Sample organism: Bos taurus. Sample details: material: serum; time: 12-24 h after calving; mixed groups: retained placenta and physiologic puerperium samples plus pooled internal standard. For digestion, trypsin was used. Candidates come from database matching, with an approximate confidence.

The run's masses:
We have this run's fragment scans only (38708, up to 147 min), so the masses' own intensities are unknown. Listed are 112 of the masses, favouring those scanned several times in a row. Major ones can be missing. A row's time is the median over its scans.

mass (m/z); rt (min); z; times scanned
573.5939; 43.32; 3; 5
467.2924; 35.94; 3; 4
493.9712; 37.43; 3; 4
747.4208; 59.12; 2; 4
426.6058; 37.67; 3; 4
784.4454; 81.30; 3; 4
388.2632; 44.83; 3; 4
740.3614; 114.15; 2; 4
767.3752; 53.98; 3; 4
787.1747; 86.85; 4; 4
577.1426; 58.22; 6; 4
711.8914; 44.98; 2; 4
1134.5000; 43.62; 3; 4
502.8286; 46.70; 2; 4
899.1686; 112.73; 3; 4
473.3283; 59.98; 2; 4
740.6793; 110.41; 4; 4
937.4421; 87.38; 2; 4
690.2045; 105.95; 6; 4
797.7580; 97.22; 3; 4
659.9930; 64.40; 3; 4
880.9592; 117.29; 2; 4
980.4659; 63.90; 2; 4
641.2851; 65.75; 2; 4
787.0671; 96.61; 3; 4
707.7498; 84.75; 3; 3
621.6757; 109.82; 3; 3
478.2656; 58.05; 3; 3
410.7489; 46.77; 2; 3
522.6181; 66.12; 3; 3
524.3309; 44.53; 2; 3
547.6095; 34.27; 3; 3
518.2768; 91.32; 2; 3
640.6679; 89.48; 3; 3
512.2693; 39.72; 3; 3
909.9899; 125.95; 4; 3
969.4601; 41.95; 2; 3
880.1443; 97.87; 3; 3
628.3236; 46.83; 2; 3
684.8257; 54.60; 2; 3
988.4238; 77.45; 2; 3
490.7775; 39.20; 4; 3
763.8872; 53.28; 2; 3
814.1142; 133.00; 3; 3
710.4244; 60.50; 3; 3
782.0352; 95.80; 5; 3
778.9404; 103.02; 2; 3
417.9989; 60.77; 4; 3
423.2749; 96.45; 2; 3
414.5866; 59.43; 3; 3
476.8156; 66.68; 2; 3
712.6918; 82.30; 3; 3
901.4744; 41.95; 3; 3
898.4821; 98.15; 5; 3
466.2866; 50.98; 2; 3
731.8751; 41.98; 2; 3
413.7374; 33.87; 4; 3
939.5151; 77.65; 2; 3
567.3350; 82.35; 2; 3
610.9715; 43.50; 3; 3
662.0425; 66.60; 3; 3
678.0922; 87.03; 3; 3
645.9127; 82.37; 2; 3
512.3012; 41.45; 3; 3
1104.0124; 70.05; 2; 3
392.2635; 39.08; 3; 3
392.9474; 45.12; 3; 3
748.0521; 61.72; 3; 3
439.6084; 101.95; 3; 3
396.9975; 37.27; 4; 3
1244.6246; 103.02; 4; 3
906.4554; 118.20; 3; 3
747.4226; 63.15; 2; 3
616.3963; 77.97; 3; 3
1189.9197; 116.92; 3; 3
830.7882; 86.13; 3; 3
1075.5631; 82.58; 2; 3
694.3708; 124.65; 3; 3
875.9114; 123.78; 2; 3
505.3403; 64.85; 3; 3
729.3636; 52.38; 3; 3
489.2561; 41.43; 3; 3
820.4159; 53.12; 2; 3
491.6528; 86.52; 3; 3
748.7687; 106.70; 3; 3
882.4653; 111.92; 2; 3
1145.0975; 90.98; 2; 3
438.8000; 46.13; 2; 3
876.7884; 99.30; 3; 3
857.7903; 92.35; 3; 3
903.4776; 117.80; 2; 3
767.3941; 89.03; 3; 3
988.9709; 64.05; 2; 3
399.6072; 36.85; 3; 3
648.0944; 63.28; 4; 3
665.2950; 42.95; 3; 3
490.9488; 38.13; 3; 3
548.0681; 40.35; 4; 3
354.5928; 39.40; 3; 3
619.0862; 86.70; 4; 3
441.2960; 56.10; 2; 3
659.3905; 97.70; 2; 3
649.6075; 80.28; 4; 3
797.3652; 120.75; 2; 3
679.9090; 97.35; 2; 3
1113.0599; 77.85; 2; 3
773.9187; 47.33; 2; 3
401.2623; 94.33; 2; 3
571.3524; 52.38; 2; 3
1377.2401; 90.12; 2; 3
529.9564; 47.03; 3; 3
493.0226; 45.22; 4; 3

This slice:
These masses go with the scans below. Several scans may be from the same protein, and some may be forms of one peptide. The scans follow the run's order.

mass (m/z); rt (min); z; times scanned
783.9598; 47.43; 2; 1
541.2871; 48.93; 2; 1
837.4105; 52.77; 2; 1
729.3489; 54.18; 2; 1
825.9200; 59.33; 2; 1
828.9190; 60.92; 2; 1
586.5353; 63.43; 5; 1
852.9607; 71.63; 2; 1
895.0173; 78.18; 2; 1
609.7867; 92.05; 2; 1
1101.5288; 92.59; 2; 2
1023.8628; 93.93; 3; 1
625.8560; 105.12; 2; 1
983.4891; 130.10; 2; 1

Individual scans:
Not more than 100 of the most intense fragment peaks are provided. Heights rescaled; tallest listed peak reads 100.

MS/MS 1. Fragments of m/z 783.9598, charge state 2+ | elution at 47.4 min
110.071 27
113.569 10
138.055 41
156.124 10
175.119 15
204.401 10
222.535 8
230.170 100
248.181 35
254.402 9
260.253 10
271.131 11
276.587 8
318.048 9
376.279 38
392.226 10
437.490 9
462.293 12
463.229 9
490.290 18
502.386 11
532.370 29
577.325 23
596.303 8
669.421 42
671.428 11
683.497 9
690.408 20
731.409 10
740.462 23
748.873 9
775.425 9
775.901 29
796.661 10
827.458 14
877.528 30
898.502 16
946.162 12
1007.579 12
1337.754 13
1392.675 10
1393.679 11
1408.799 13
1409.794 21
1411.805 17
Explained peaks: 376.279: y1 +K[TMT6plex], 532.370: y3 +GV, 669.421: y4 +H, 740.462: y5 +A, 877.528: y6 +H, 490.290: b2 +[TMT6plex]-PY, 577.325: b3 +S, 690.408: b4 +I, 827.458: b5 +H, 898.502: b6 +A, 462.293: a2, 110.071: H immonium, 230.170: whole tag
Proposed sequence: [TMT6plex]-PYSIHAHGVK[TMT6plex] (99%)

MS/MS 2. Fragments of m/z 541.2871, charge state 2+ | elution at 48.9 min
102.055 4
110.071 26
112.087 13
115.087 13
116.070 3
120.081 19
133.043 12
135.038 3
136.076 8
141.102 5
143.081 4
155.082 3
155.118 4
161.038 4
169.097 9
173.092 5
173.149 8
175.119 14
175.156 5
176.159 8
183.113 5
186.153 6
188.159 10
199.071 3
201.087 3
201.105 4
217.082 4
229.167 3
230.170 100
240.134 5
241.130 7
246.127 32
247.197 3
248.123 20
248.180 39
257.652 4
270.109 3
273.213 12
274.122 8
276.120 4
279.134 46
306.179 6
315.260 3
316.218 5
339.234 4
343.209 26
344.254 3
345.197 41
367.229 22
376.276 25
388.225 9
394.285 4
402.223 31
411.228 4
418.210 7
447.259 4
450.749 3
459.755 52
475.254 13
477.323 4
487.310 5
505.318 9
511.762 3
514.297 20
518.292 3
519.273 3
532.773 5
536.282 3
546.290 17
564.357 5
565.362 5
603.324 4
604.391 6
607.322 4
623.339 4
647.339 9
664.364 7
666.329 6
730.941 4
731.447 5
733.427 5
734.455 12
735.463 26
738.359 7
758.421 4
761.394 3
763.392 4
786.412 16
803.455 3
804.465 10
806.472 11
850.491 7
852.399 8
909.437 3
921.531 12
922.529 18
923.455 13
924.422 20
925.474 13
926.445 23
Explained peaks: 279.134: y2 +PY, 536.282: y4 +TR, 607.322: y5 +A, 738.359: y6 +M, 475.254: b2 +[TMT6plex]-NM, 546.290: b3 +A, 647.339: b4 +T, 402.223: b5++ +R, 450.749: b6++ +P, 418.210: y3-NH3, 786.412: b5-NH3, 316.218: a1, 447.259: a2, 518.292: a3, 532.773: parent-NH3++, 112.087: R-NH3 immonium, 136.076: Y immonium, 230.170: whole tag
Proposed sequence: [TMT6plex]-NMATRPY (98%)

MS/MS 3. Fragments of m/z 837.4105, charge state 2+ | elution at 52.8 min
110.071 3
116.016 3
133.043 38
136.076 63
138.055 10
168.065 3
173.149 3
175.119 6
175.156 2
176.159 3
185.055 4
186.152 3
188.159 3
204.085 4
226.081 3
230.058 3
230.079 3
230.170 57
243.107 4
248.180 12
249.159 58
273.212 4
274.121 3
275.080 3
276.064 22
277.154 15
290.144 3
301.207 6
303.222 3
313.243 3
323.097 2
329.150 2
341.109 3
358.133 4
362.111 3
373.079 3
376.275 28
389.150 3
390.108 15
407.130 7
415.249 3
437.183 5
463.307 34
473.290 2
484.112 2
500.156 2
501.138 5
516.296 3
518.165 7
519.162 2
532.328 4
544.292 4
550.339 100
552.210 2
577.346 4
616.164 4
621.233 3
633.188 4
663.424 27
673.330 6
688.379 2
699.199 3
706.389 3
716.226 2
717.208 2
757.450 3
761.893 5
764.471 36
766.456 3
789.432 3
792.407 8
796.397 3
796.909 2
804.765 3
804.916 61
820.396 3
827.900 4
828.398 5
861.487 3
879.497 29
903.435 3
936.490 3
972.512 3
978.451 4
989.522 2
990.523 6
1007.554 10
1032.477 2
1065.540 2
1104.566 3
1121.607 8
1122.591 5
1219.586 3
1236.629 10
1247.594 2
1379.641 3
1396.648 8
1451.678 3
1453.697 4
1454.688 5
Explained peaks: 376.275: y1 +K[TMT6plex], 577.346: y3 +SN, 706.389: y4 +E, 301.207: b1 +[TMT6plex]-A, 415.249: b2 +N, 544.292: b3 +E, 673.330: b4 +E, 820.396: b5 +F, 473.290: y2-NH3, 688.379: y4-H2O, 789.432: y5-CH4SO, 936.490: y6-CH4SO, 1065.540: y7-CH4SO, 903.435: b6-CH4SO, 1032.477: b7-CH4SO, 273.212: a1, 516.296: a3, 792.407: a5, 804.916: parent-CH4SO++, 827.900: parent-H2O++, 828.398: parent-NH3++, 230.170: whole tag
Proposed sequence: [TMT6plex]-ANEEFM[Oxidation]ESNK[TMT6plex] isolated at M+1 (75%); alternatively none of these (25%)

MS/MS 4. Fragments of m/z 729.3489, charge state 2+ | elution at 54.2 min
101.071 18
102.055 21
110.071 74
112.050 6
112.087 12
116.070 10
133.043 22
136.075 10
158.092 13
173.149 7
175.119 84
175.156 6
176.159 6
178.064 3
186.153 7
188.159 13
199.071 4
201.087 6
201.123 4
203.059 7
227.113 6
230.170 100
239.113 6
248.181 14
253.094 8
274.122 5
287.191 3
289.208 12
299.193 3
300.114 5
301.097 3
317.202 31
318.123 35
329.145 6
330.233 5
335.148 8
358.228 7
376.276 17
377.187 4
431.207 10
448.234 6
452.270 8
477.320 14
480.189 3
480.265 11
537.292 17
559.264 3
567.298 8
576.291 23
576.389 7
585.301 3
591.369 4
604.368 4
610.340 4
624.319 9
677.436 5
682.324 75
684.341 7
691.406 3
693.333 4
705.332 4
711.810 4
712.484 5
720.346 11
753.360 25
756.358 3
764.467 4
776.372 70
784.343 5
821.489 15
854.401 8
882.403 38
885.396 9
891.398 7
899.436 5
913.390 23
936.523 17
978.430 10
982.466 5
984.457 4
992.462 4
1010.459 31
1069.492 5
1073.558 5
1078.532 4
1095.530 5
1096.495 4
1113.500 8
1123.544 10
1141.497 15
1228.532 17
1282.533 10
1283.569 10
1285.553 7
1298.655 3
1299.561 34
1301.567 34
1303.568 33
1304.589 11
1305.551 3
Explained peaks: 175.119: y1 +R, 335.148: y2 +C[Carbamidomethyl], 448.234: y3 +L, 576.291: y4 +Q, 705.332: y5 +E, 776.372: y6 +A, 891.398: y7 +D, 978.430: y8 +S, 1141.497: y9 +Y, 317.202: b1 +[TMT6plex]-S, 480.265: b2 +Y, 567.298: b3 +S, 682.324: b4 +D, 753.360: b5 +A, 882.403: b6 +E, 1010.459: b7 +Q, 1123.544: b8 +L, 1283.569: b9 +C[Carbamidomethyl], 158.092: y1-NH3, 318.123: y2-NH3, 431.207: y3-NH3, 559.264: y4-NH3, 289.208: a1, 452.270: a2, 982.466: a7, 720.346: parent-H2O++, 201.087: int AE, 274.122: int LC[Carbamidomethyl], 329.145: int AEQ, 101.071: Q immonium, 102.055: E immonium, 112.087: R-NH3 immonium, 133.043: C(cam) immonium, 136.075: Y immonium, 230.170: whole tag
Proposed sequence: [TMT6plex]-SYSDAEQLC[Carbamidomethyl]R (99%)

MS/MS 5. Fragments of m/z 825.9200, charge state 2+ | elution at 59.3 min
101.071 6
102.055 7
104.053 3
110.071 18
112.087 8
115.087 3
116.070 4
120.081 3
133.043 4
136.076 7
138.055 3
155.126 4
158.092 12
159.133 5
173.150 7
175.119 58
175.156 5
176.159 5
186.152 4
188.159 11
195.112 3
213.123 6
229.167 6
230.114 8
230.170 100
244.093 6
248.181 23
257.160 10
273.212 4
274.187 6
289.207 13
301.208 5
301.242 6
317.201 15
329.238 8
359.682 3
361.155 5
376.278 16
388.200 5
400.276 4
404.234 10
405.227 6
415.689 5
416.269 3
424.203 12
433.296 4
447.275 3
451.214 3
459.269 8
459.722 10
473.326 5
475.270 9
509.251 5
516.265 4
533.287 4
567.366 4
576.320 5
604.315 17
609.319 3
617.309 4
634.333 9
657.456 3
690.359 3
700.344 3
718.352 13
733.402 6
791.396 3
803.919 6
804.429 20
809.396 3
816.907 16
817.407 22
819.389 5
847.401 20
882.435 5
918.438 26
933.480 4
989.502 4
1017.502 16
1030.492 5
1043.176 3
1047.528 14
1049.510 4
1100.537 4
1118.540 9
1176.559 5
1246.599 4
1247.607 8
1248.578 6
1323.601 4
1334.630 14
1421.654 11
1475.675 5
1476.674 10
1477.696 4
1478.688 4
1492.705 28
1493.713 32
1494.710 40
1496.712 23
Explained peaks: 175.119: y1 +R, 274.187: y2 +V, 405.227: y3 +M, 533.287: y4 +Q, 634.333: y5 +T, 733.402: y6 +V, 804.429: y7 +A, 933.480: y8 +E, 1047.528: y9 +N, 1176.559: y10 +E, 1247.607: y11 +A, 1334.630: y12 +S, 317.201: b1 +[TMT6plex]-S, 404.234: b2 +S, 475.270: b3 +A, 604.315: b4 +E, 718.352: b5 +N, 847.401: b6 +E, 918.438: b7 +A, 1017.502: b8 +V, 1118.540: b9 +T, 1246.599: b10 +Q, 158.092: y1-NH3, 257.160: y2-NH3, 388.200: y3-NH3, 516.265: y4-NH3, 617.309: y5-NH3, 1030.492: y9-NH3, 700.344: b5-H2O, 1100.537: b9-H2O, 289.207: a1, 447.275: a3, 576.320: a4, 690.359: a5, 989.502: a8, 816.907: parent-H2O++, 817.407: parent-NH3++, 230.114: int TQ, 244.093: int EN, 361.155: int TQM, 101.071: Q immonium, 102.055: E immonium, 104.053: M immonium, 112.087: R-NH3 immonium, 230.170: whole tag
Proposed sequence: [TMT6plex]-SSAENEAVTQMVR (99%)

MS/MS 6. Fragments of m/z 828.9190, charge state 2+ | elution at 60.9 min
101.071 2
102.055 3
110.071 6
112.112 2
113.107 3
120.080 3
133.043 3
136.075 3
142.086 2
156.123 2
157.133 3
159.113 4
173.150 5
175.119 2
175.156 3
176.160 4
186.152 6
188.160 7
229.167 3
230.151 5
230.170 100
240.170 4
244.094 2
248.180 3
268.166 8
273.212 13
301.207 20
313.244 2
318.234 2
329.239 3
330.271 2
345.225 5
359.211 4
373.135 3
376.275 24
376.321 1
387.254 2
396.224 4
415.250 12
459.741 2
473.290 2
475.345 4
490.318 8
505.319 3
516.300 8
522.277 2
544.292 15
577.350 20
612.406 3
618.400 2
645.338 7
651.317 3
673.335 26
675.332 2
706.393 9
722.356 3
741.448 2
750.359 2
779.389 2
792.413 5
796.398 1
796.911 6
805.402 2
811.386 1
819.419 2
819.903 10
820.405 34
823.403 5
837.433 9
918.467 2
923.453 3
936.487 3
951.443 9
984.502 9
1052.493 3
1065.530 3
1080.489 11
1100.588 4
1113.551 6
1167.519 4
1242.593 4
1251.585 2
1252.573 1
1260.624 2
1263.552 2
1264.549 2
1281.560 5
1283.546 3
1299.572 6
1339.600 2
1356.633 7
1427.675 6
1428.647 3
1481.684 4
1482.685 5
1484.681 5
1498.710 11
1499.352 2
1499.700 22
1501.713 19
Explained peaks: 376.275: y1 +K[TMT6plex], 490.318: y2 +N, 577.350: y3 +S, 706.393: y4 +E, 837.433: y5 +M, 984.502: y6 +F, 1113.551: y7 +E, 1242.593: y8 +E, 1356.633: y9 +N, 301.207: b1 +[TMT6plex]-A, 415.250: b2 +N, 544.292: b3 +E, 673.335: b4 +E, 820.405: b5 +F, 951.443: b6 +M, 1080.489: b7 +E, 1167.519: b8 +S, 1281.560: b9 +N, 473.290: y2-NH3, 819.419: y5-H2O, 1339.600: y9-NH3, 1263.552: b9-H2O, 273.212: a1, 387.254: a2, 516.300: a3, 645.338: a4, 792.413: a5, 923.453: a6, 1052.493: a7, 244.094: int NE, 373.135: int NEE, 102.055: E immonium, 120.080: F immonium, 230.170: whole tag, 1264.549: b9-H2O isotope
Proposed sequence: [TMT6plex]-ANEEFMESNK[TMT6plex] (99%)

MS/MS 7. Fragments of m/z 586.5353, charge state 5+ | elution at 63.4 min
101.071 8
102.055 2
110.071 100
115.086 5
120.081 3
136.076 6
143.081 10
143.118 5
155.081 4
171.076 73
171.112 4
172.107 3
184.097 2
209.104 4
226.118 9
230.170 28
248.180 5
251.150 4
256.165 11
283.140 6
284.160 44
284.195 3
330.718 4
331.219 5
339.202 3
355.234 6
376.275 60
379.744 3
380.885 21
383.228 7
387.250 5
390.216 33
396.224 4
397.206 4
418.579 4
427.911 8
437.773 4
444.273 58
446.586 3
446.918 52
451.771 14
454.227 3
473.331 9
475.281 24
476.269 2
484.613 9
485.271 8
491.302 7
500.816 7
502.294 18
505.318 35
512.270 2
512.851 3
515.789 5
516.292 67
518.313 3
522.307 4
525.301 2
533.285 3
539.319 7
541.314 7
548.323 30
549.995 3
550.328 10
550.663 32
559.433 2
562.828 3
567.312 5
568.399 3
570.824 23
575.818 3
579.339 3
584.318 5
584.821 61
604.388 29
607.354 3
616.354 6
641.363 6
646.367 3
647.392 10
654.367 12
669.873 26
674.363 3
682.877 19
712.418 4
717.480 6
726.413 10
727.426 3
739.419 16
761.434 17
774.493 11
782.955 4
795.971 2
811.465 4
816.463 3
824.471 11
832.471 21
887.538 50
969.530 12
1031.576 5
Explained peaks: 376.275: y1 +K[TMT6plex], 491.302: y2 +D, 548.323: y3 +G, 647.392: y4 +V, 761.434: y5 +N, 832.471: y6 +A, 969.530: y7 +H, 485.271: y7++, 654.367: y10++ +PQL, 682.877: y11++ +G, 739.419: y12++ +L, 824.471: y14++ +GI, 387.250: b3++ +[TMT6plex]-K[TMT6plex]GE, 451.771: b4++ +E, 1031.576: b5 +E, 516.292: b5++, 584.821: b6++ +H, 390.216: b6+++, 641.363: b7++ +L, 427.911: b7+++, 669.873: b8++ +G, 446.918: b8+++, 726.413: b9++ +I, 484.613: b9+++, 782.955: b10++ +L, 522.307: b10+++, 811.465: b11++ +G, 541.314: b11+++, 616.354: b13+++ +PQ, 674.363: y11-NH3++, 575.818: b6-H2O++, 559.433: a1, 143.118: int LG-CO, 155.081: int GP, 171.112: int LG, 209.104: int HA, 226.118: int PQ, 251.150: int HL, 283.140: int GPQ, 284.195: int LGI, 339.202: int PQL, 396.224: int LGPQ, 101.071: Q immonium, 102.055: E immonium, 110.071: H immonium, 230.170: whole tag
Proposed sequence: [TMT6plex]-K[TMT6plex]GEEEHLGILGPQLHANVGDK[TMT6plex] (99%)

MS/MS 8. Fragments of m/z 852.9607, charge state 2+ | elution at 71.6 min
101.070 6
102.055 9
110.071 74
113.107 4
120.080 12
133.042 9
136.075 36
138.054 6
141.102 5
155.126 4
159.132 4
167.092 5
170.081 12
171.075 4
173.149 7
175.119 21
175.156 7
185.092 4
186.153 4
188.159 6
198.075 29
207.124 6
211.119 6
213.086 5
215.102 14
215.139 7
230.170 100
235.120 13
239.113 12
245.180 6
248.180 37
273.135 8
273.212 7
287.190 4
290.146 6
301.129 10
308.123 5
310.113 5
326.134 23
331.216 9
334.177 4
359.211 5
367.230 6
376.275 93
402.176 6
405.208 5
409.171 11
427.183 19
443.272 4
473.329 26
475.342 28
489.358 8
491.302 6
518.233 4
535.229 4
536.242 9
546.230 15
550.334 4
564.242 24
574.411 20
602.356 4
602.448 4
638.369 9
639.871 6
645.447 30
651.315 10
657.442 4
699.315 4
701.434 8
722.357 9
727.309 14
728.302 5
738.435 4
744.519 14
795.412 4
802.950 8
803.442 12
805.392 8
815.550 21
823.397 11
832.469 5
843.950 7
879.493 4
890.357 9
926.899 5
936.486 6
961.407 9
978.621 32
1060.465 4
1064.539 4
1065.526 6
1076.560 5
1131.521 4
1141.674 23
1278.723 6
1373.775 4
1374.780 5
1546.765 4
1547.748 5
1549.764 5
Explained peaks: no ion series assigned
Proposed sequence: no peptide assigned

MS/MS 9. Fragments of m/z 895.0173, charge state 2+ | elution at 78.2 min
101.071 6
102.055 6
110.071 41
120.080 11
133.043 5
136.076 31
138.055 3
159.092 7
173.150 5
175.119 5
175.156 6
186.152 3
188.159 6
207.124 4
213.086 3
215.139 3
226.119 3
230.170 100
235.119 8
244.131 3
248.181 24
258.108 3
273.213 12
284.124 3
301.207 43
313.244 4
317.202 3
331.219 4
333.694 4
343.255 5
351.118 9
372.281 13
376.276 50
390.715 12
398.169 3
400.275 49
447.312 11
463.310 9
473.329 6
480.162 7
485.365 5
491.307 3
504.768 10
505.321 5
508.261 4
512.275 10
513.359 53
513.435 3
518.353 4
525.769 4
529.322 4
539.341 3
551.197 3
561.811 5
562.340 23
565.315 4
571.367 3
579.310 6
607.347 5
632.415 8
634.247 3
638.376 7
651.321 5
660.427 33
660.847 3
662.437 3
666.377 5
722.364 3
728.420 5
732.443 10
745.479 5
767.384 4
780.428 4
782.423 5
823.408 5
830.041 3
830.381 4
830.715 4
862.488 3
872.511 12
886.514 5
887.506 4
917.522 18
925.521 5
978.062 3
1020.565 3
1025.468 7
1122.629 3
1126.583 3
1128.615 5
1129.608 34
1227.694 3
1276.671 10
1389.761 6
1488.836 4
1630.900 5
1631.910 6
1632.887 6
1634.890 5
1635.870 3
Explained peaks: 376.276: y1 +K[TMT6plex], 505.321: y2 +E, 562.340: y3 +G, 732.443: y5 +AV, 917.522: y7 +GQ, 1129.608: y9 +PD, 565.315: y9++, 1276.671: y10 +F, 1389.761: y11 +L, 1488.836: y12 +V, 301.207: b1 +[TMT6plex]-A, 400.275: b2 +V, 513.359: b3 +L, 660.427: b4 +F, 872.511: b6 +PD, 1128.615: b9 +GQA, 1227.694: b10 +V, 508.261: y8-NH3++, 273.213: a1, 372.281: a2, 485.365: a3, 886.514: parent-NH3++, 213.086: int PD, 398.169: int PDGQ, 101.071: Q immonium, 102.055: E immonium, 120.080: F immonium, 230.170: whole tag
Proposed sequence: [TMT6plex]-AVLFPDGQAVGEK[TMT6plex] (99%)

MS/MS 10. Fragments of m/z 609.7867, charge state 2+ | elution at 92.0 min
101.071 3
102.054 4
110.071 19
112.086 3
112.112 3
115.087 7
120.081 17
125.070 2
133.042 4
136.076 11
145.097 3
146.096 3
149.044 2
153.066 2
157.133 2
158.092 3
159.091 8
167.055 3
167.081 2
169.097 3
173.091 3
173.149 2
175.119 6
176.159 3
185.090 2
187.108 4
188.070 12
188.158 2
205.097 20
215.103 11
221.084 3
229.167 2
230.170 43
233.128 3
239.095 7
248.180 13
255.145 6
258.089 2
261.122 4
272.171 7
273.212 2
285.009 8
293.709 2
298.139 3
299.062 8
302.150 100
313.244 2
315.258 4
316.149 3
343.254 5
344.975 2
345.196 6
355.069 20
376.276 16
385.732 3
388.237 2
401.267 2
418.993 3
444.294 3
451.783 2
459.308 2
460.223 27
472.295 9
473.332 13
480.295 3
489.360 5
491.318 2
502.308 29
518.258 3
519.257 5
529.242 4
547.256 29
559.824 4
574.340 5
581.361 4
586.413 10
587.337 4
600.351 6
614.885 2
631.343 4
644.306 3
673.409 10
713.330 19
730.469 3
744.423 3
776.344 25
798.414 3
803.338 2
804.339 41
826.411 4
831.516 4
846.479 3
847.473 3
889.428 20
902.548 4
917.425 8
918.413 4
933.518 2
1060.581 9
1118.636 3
Explained peaks: 205.097: y1 +W, 302.150: y2 +P, 345.196: b1 +[TMT6plex]-D, 460.223: b2 +D, 547.256: b3 +S, 644.306: b4 +P, 804.339: b5 +C[Carbamidomethyl], 917.425: b6 +I, 529.242: b3-H2O, 519.257: a3, 776.344: a5, 889.428: a6, 133.042: C(cam) immonium, 159.091: W immonium, 230.170: whole tag
Proposed sequence: [TMT6plex]-DDSPC[Carbamidomethyl]IPW (99%)

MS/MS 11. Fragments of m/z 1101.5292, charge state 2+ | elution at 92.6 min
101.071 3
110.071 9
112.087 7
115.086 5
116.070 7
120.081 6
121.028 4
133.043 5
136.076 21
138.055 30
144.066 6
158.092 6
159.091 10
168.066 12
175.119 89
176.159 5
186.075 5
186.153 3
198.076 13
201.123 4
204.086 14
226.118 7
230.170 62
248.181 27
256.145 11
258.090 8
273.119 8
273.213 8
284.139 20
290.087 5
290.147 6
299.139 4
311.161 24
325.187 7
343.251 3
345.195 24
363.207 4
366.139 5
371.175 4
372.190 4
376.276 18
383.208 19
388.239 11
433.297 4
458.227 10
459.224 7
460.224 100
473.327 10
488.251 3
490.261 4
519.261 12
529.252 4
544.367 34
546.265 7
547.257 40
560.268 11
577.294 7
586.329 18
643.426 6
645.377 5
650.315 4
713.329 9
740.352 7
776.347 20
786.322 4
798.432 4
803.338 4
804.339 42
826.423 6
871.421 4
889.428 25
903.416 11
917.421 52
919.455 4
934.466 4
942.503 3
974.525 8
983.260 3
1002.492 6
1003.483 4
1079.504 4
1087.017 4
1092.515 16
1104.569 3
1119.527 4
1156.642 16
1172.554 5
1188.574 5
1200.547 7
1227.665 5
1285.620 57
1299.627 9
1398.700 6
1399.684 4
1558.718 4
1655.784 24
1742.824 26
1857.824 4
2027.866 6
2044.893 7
Against scan 10, the neutral mass is about 983.48 Da heavier. The peaks in common include scan 10's b1, b2, b3, b5 and b6. Shifted by that mass: scan 10's y1 to 1188.574 (y9 here), y2 to 1285.620 (y10 here).
Explained peaks: 175.119: y1 +R, 290.147: y2 +D, 490.261: y4 +TV, 577.294: y5 +S, 740.352: y6 +Y, 903.416: y7 +Y, 1002.492: y8 +V, 1188.574: y9 +W, 1285.620: y10 +P, 1398.700: y11 +I, 1558.718: y12 +C[Carbamidomethyl], 1655.784: y13 +P, 1742.824: y14 +S, 1857.824: y15 +D, 345.195: b1 +[TMT6plex]-D, 460.224: b2 +D, 547.257: b3 +S, 804.339: b5 +PC[Carbamidomethyl], 917.421: b6 +I, 1200.547: b8 +PW, 1299.627: b9 +V, 158.092: y1-NH3, 273.119: y2-NH3, 372.190: y3-NH3, 560.268: y5-NH3, 529.252: b3-H2O, 786.322: b5-H2O, 519.261: a3, 776.347: a5, 889.428: a6, 1172.554: a8, 1092.515: parent-H2O++, 201.123: int TV, 256.145: int PW-CO, 258.090: int PC[Carbamidomethyl], 284.139: int PW, 371.175: int PC[Carbamidomethyl]I, 383.208: int PWV, 112.087: R-NH3 immonium, 133.043: C(cam) immonium, 136.076: Y immonium, 159.091: W immonium, 230.170: whole tag
Proposed sequence: [TMT6plex]-DDSPC[Carbamidomethyl]IPWVYYSTVDR (90%)

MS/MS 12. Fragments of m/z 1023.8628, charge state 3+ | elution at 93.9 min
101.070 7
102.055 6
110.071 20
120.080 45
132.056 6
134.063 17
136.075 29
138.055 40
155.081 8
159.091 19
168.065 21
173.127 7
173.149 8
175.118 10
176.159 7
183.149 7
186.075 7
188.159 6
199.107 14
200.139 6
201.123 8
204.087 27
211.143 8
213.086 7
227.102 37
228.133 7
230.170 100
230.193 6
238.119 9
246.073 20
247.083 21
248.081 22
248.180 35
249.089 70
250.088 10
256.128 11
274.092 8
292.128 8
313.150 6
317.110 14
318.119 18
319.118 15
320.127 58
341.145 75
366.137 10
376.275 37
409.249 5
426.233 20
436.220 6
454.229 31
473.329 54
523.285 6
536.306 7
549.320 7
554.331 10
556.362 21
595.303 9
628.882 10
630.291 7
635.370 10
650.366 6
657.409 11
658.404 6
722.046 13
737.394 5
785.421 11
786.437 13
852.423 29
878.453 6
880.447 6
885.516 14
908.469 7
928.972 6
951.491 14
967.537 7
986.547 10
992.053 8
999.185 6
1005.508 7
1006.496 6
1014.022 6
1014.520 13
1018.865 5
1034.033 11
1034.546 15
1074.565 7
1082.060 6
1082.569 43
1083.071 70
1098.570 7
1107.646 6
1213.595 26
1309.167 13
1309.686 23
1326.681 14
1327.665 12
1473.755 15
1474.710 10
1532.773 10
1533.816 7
Explained peaks: 376.275: y1 +K[TMT6plex], 473.329: y2 +P, 928.972: y14++, 549.320: b3 +[TMT6plex]-GVY, 650.366: b4 +T, 737.394: b5 +S, 852.423: b6 +D, 951.491: b7 +V, 1098.570: b8 +F, 1213.595: b9 +D, 1326.681: b10 +L, 1473.755: b11 +F, 556.362: y3-H2O, 657.409: y4-CH4SO, 885.516: y6-CH4SO, 101.070: Q immonium, 102.055: E immonium, 120.080: F immonium, 136.075: Y immonium, 230.170: whole tag
Proposed sequence: [TMT6plex]-GVYTSDVFDLFPGTYQTVEM[Oxidation]TPK[TMT6plex] (85%); alternatively none of these (15%)

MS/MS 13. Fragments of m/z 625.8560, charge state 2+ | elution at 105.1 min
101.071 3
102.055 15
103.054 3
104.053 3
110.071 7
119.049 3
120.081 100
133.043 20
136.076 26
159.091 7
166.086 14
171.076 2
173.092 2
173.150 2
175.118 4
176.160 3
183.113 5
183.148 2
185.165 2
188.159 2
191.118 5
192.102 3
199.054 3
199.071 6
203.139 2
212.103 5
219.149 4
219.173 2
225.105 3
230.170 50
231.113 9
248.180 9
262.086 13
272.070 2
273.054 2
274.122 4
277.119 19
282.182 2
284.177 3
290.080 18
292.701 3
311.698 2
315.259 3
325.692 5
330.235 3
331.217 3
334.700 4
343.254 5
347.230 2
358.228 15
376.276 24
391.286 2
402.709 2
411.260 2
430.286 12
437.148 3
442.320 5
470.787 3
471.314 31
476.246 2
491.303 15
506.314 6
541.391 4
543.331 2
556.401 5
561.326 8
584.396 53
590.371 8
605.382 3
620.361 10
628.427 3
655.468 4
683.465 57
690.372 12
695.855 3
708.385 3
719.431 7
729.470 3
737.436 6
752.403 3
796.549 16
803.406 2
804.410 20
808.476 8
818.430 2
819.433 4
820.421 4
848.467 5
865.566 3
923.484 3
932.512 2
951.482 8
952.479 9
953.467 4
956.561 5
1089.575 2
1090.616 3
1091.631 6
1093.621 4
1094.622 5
Explained peaks: 166.086: y1 +F, 358.228: b1 +[TMT6plex]-Q, 471.314: b2 +L, 584.396: b3 +L, 683.465: b4 +V, 796.549: b5 +I, 277.119: y2-H2O, 437.148: y3-H2O, 330.235: a1, 556.401: a3, 655.468: a4, 101.071: Q immonium, 102.055: E immonium, 120.081: F immonium, 133.043: C(cam) immonium, 230.170: whole tag
Proposed sequence: [TMT6plex]-QLLVIC[Carbamidomethyl]EF (99%)

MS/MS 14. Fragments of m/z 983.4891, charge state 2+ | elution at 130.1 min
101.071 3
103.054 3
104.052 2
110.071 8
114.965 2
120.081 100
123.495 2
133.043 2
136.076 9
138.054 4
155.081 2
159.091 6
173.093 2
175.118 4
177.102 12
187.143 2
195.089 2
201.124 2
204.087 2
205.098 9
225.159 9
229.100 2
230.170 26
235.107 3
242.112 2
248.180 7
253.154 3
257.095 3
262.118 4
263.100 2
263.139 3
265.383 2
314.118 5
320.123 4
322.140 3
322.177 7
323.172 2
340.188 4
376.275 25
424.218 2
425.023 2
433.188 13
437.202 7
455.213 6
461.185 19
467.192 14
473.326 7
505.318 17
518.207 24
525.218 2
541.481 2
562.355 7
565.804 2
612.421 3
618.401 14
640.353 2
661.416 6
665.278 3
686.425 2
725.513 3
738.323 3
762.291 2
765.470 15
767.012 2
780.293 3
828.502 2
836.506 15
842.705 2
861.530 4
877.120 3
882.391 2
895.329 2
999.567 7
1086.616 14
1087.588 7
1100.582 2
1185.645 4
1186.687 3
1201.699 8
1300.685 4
Explained peaks: no ion series assigned
Proposed sequence: no reliable match

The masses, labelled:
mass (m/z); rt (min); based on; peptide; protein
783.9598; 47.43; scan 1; [TMT6plex]-PYSIHAHGVK[TMT6plex]; ferroxidase (A0A3Q1NJB1)
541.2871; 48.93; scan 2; [TMT6plex]-NMATRPY; ferroxidase (A0A3Q1NJB1)
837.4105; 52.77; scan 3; [TMT6plex]-ANEEFM[Oxidation]ESNK[TMT6plex] isolated at M+1 (uncertain); ferroxidase (A0A3Q1NJB1), if the peptide is right
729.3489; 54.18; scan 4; [TMT6plex]-SYSDAEQLC[Carbamidomethyl]R; CGN1 (or a close relative)
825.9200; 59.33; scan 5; [TMT6plex]-SSAENEAVTQMVR; CGN1
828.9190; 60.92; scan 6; [TMT6plex]-ANEEFMESNK[TMT6plex]; ferroxidase (A0A3Q1NJB1)
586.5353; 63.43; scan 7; [TMT6plex]-K[TMT6plex]GEEEHLGILGPQLHANVGDK[TMT6plex]; ferroxidase (A0A3Q1NJB1)
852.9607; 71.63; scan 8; no label; -
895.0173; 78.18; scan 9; [TMT6plex]-AVLFPDGQAVGEK[TMT6plex]; CGN1 (or a close relative)
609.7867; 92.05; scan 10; [TMT6plex]-DDSPC[Carbamidomethyl]IPW; ferroxidase (A0A3Q1NJB1)
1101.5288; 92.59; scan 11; [TMT6plex]-DDSPC[Carbamidomethyl]IPWVYYSTVDR; ferroxidase (A0A3Q1NJB1)
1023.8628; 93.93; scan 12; [TMT6plex]-GVYTSDVFDLFPGTYQTVEM[Oxidation]TPK[TMT6plex]; ferroxidase (A0A3Q1NJB1)
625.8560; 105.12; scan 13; [TMT6plex]-QLLVIC[Carbamidomethyl]EF; CGN1
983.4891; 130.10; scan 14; no label; -

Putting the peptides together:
- Scans 1, 2, 6, 7, 10, 11 and 12: 7 peptides of ferroxidase (CP, A0A3Q1NJB1). These scans cover residues 794-814, 821-835, 865-880, 943-952 and 1004-1026 of its 1060 residues. Scan 3 may belong here too.
- Scans 4, 5, 9 and 13: 4 peptides of Conglutinin (CGN1, P23805). These scans cover residues 245-257, 267-276, 287-299 and 364-371 of its 371 residues. 2 of the peptides could also come from a close relative.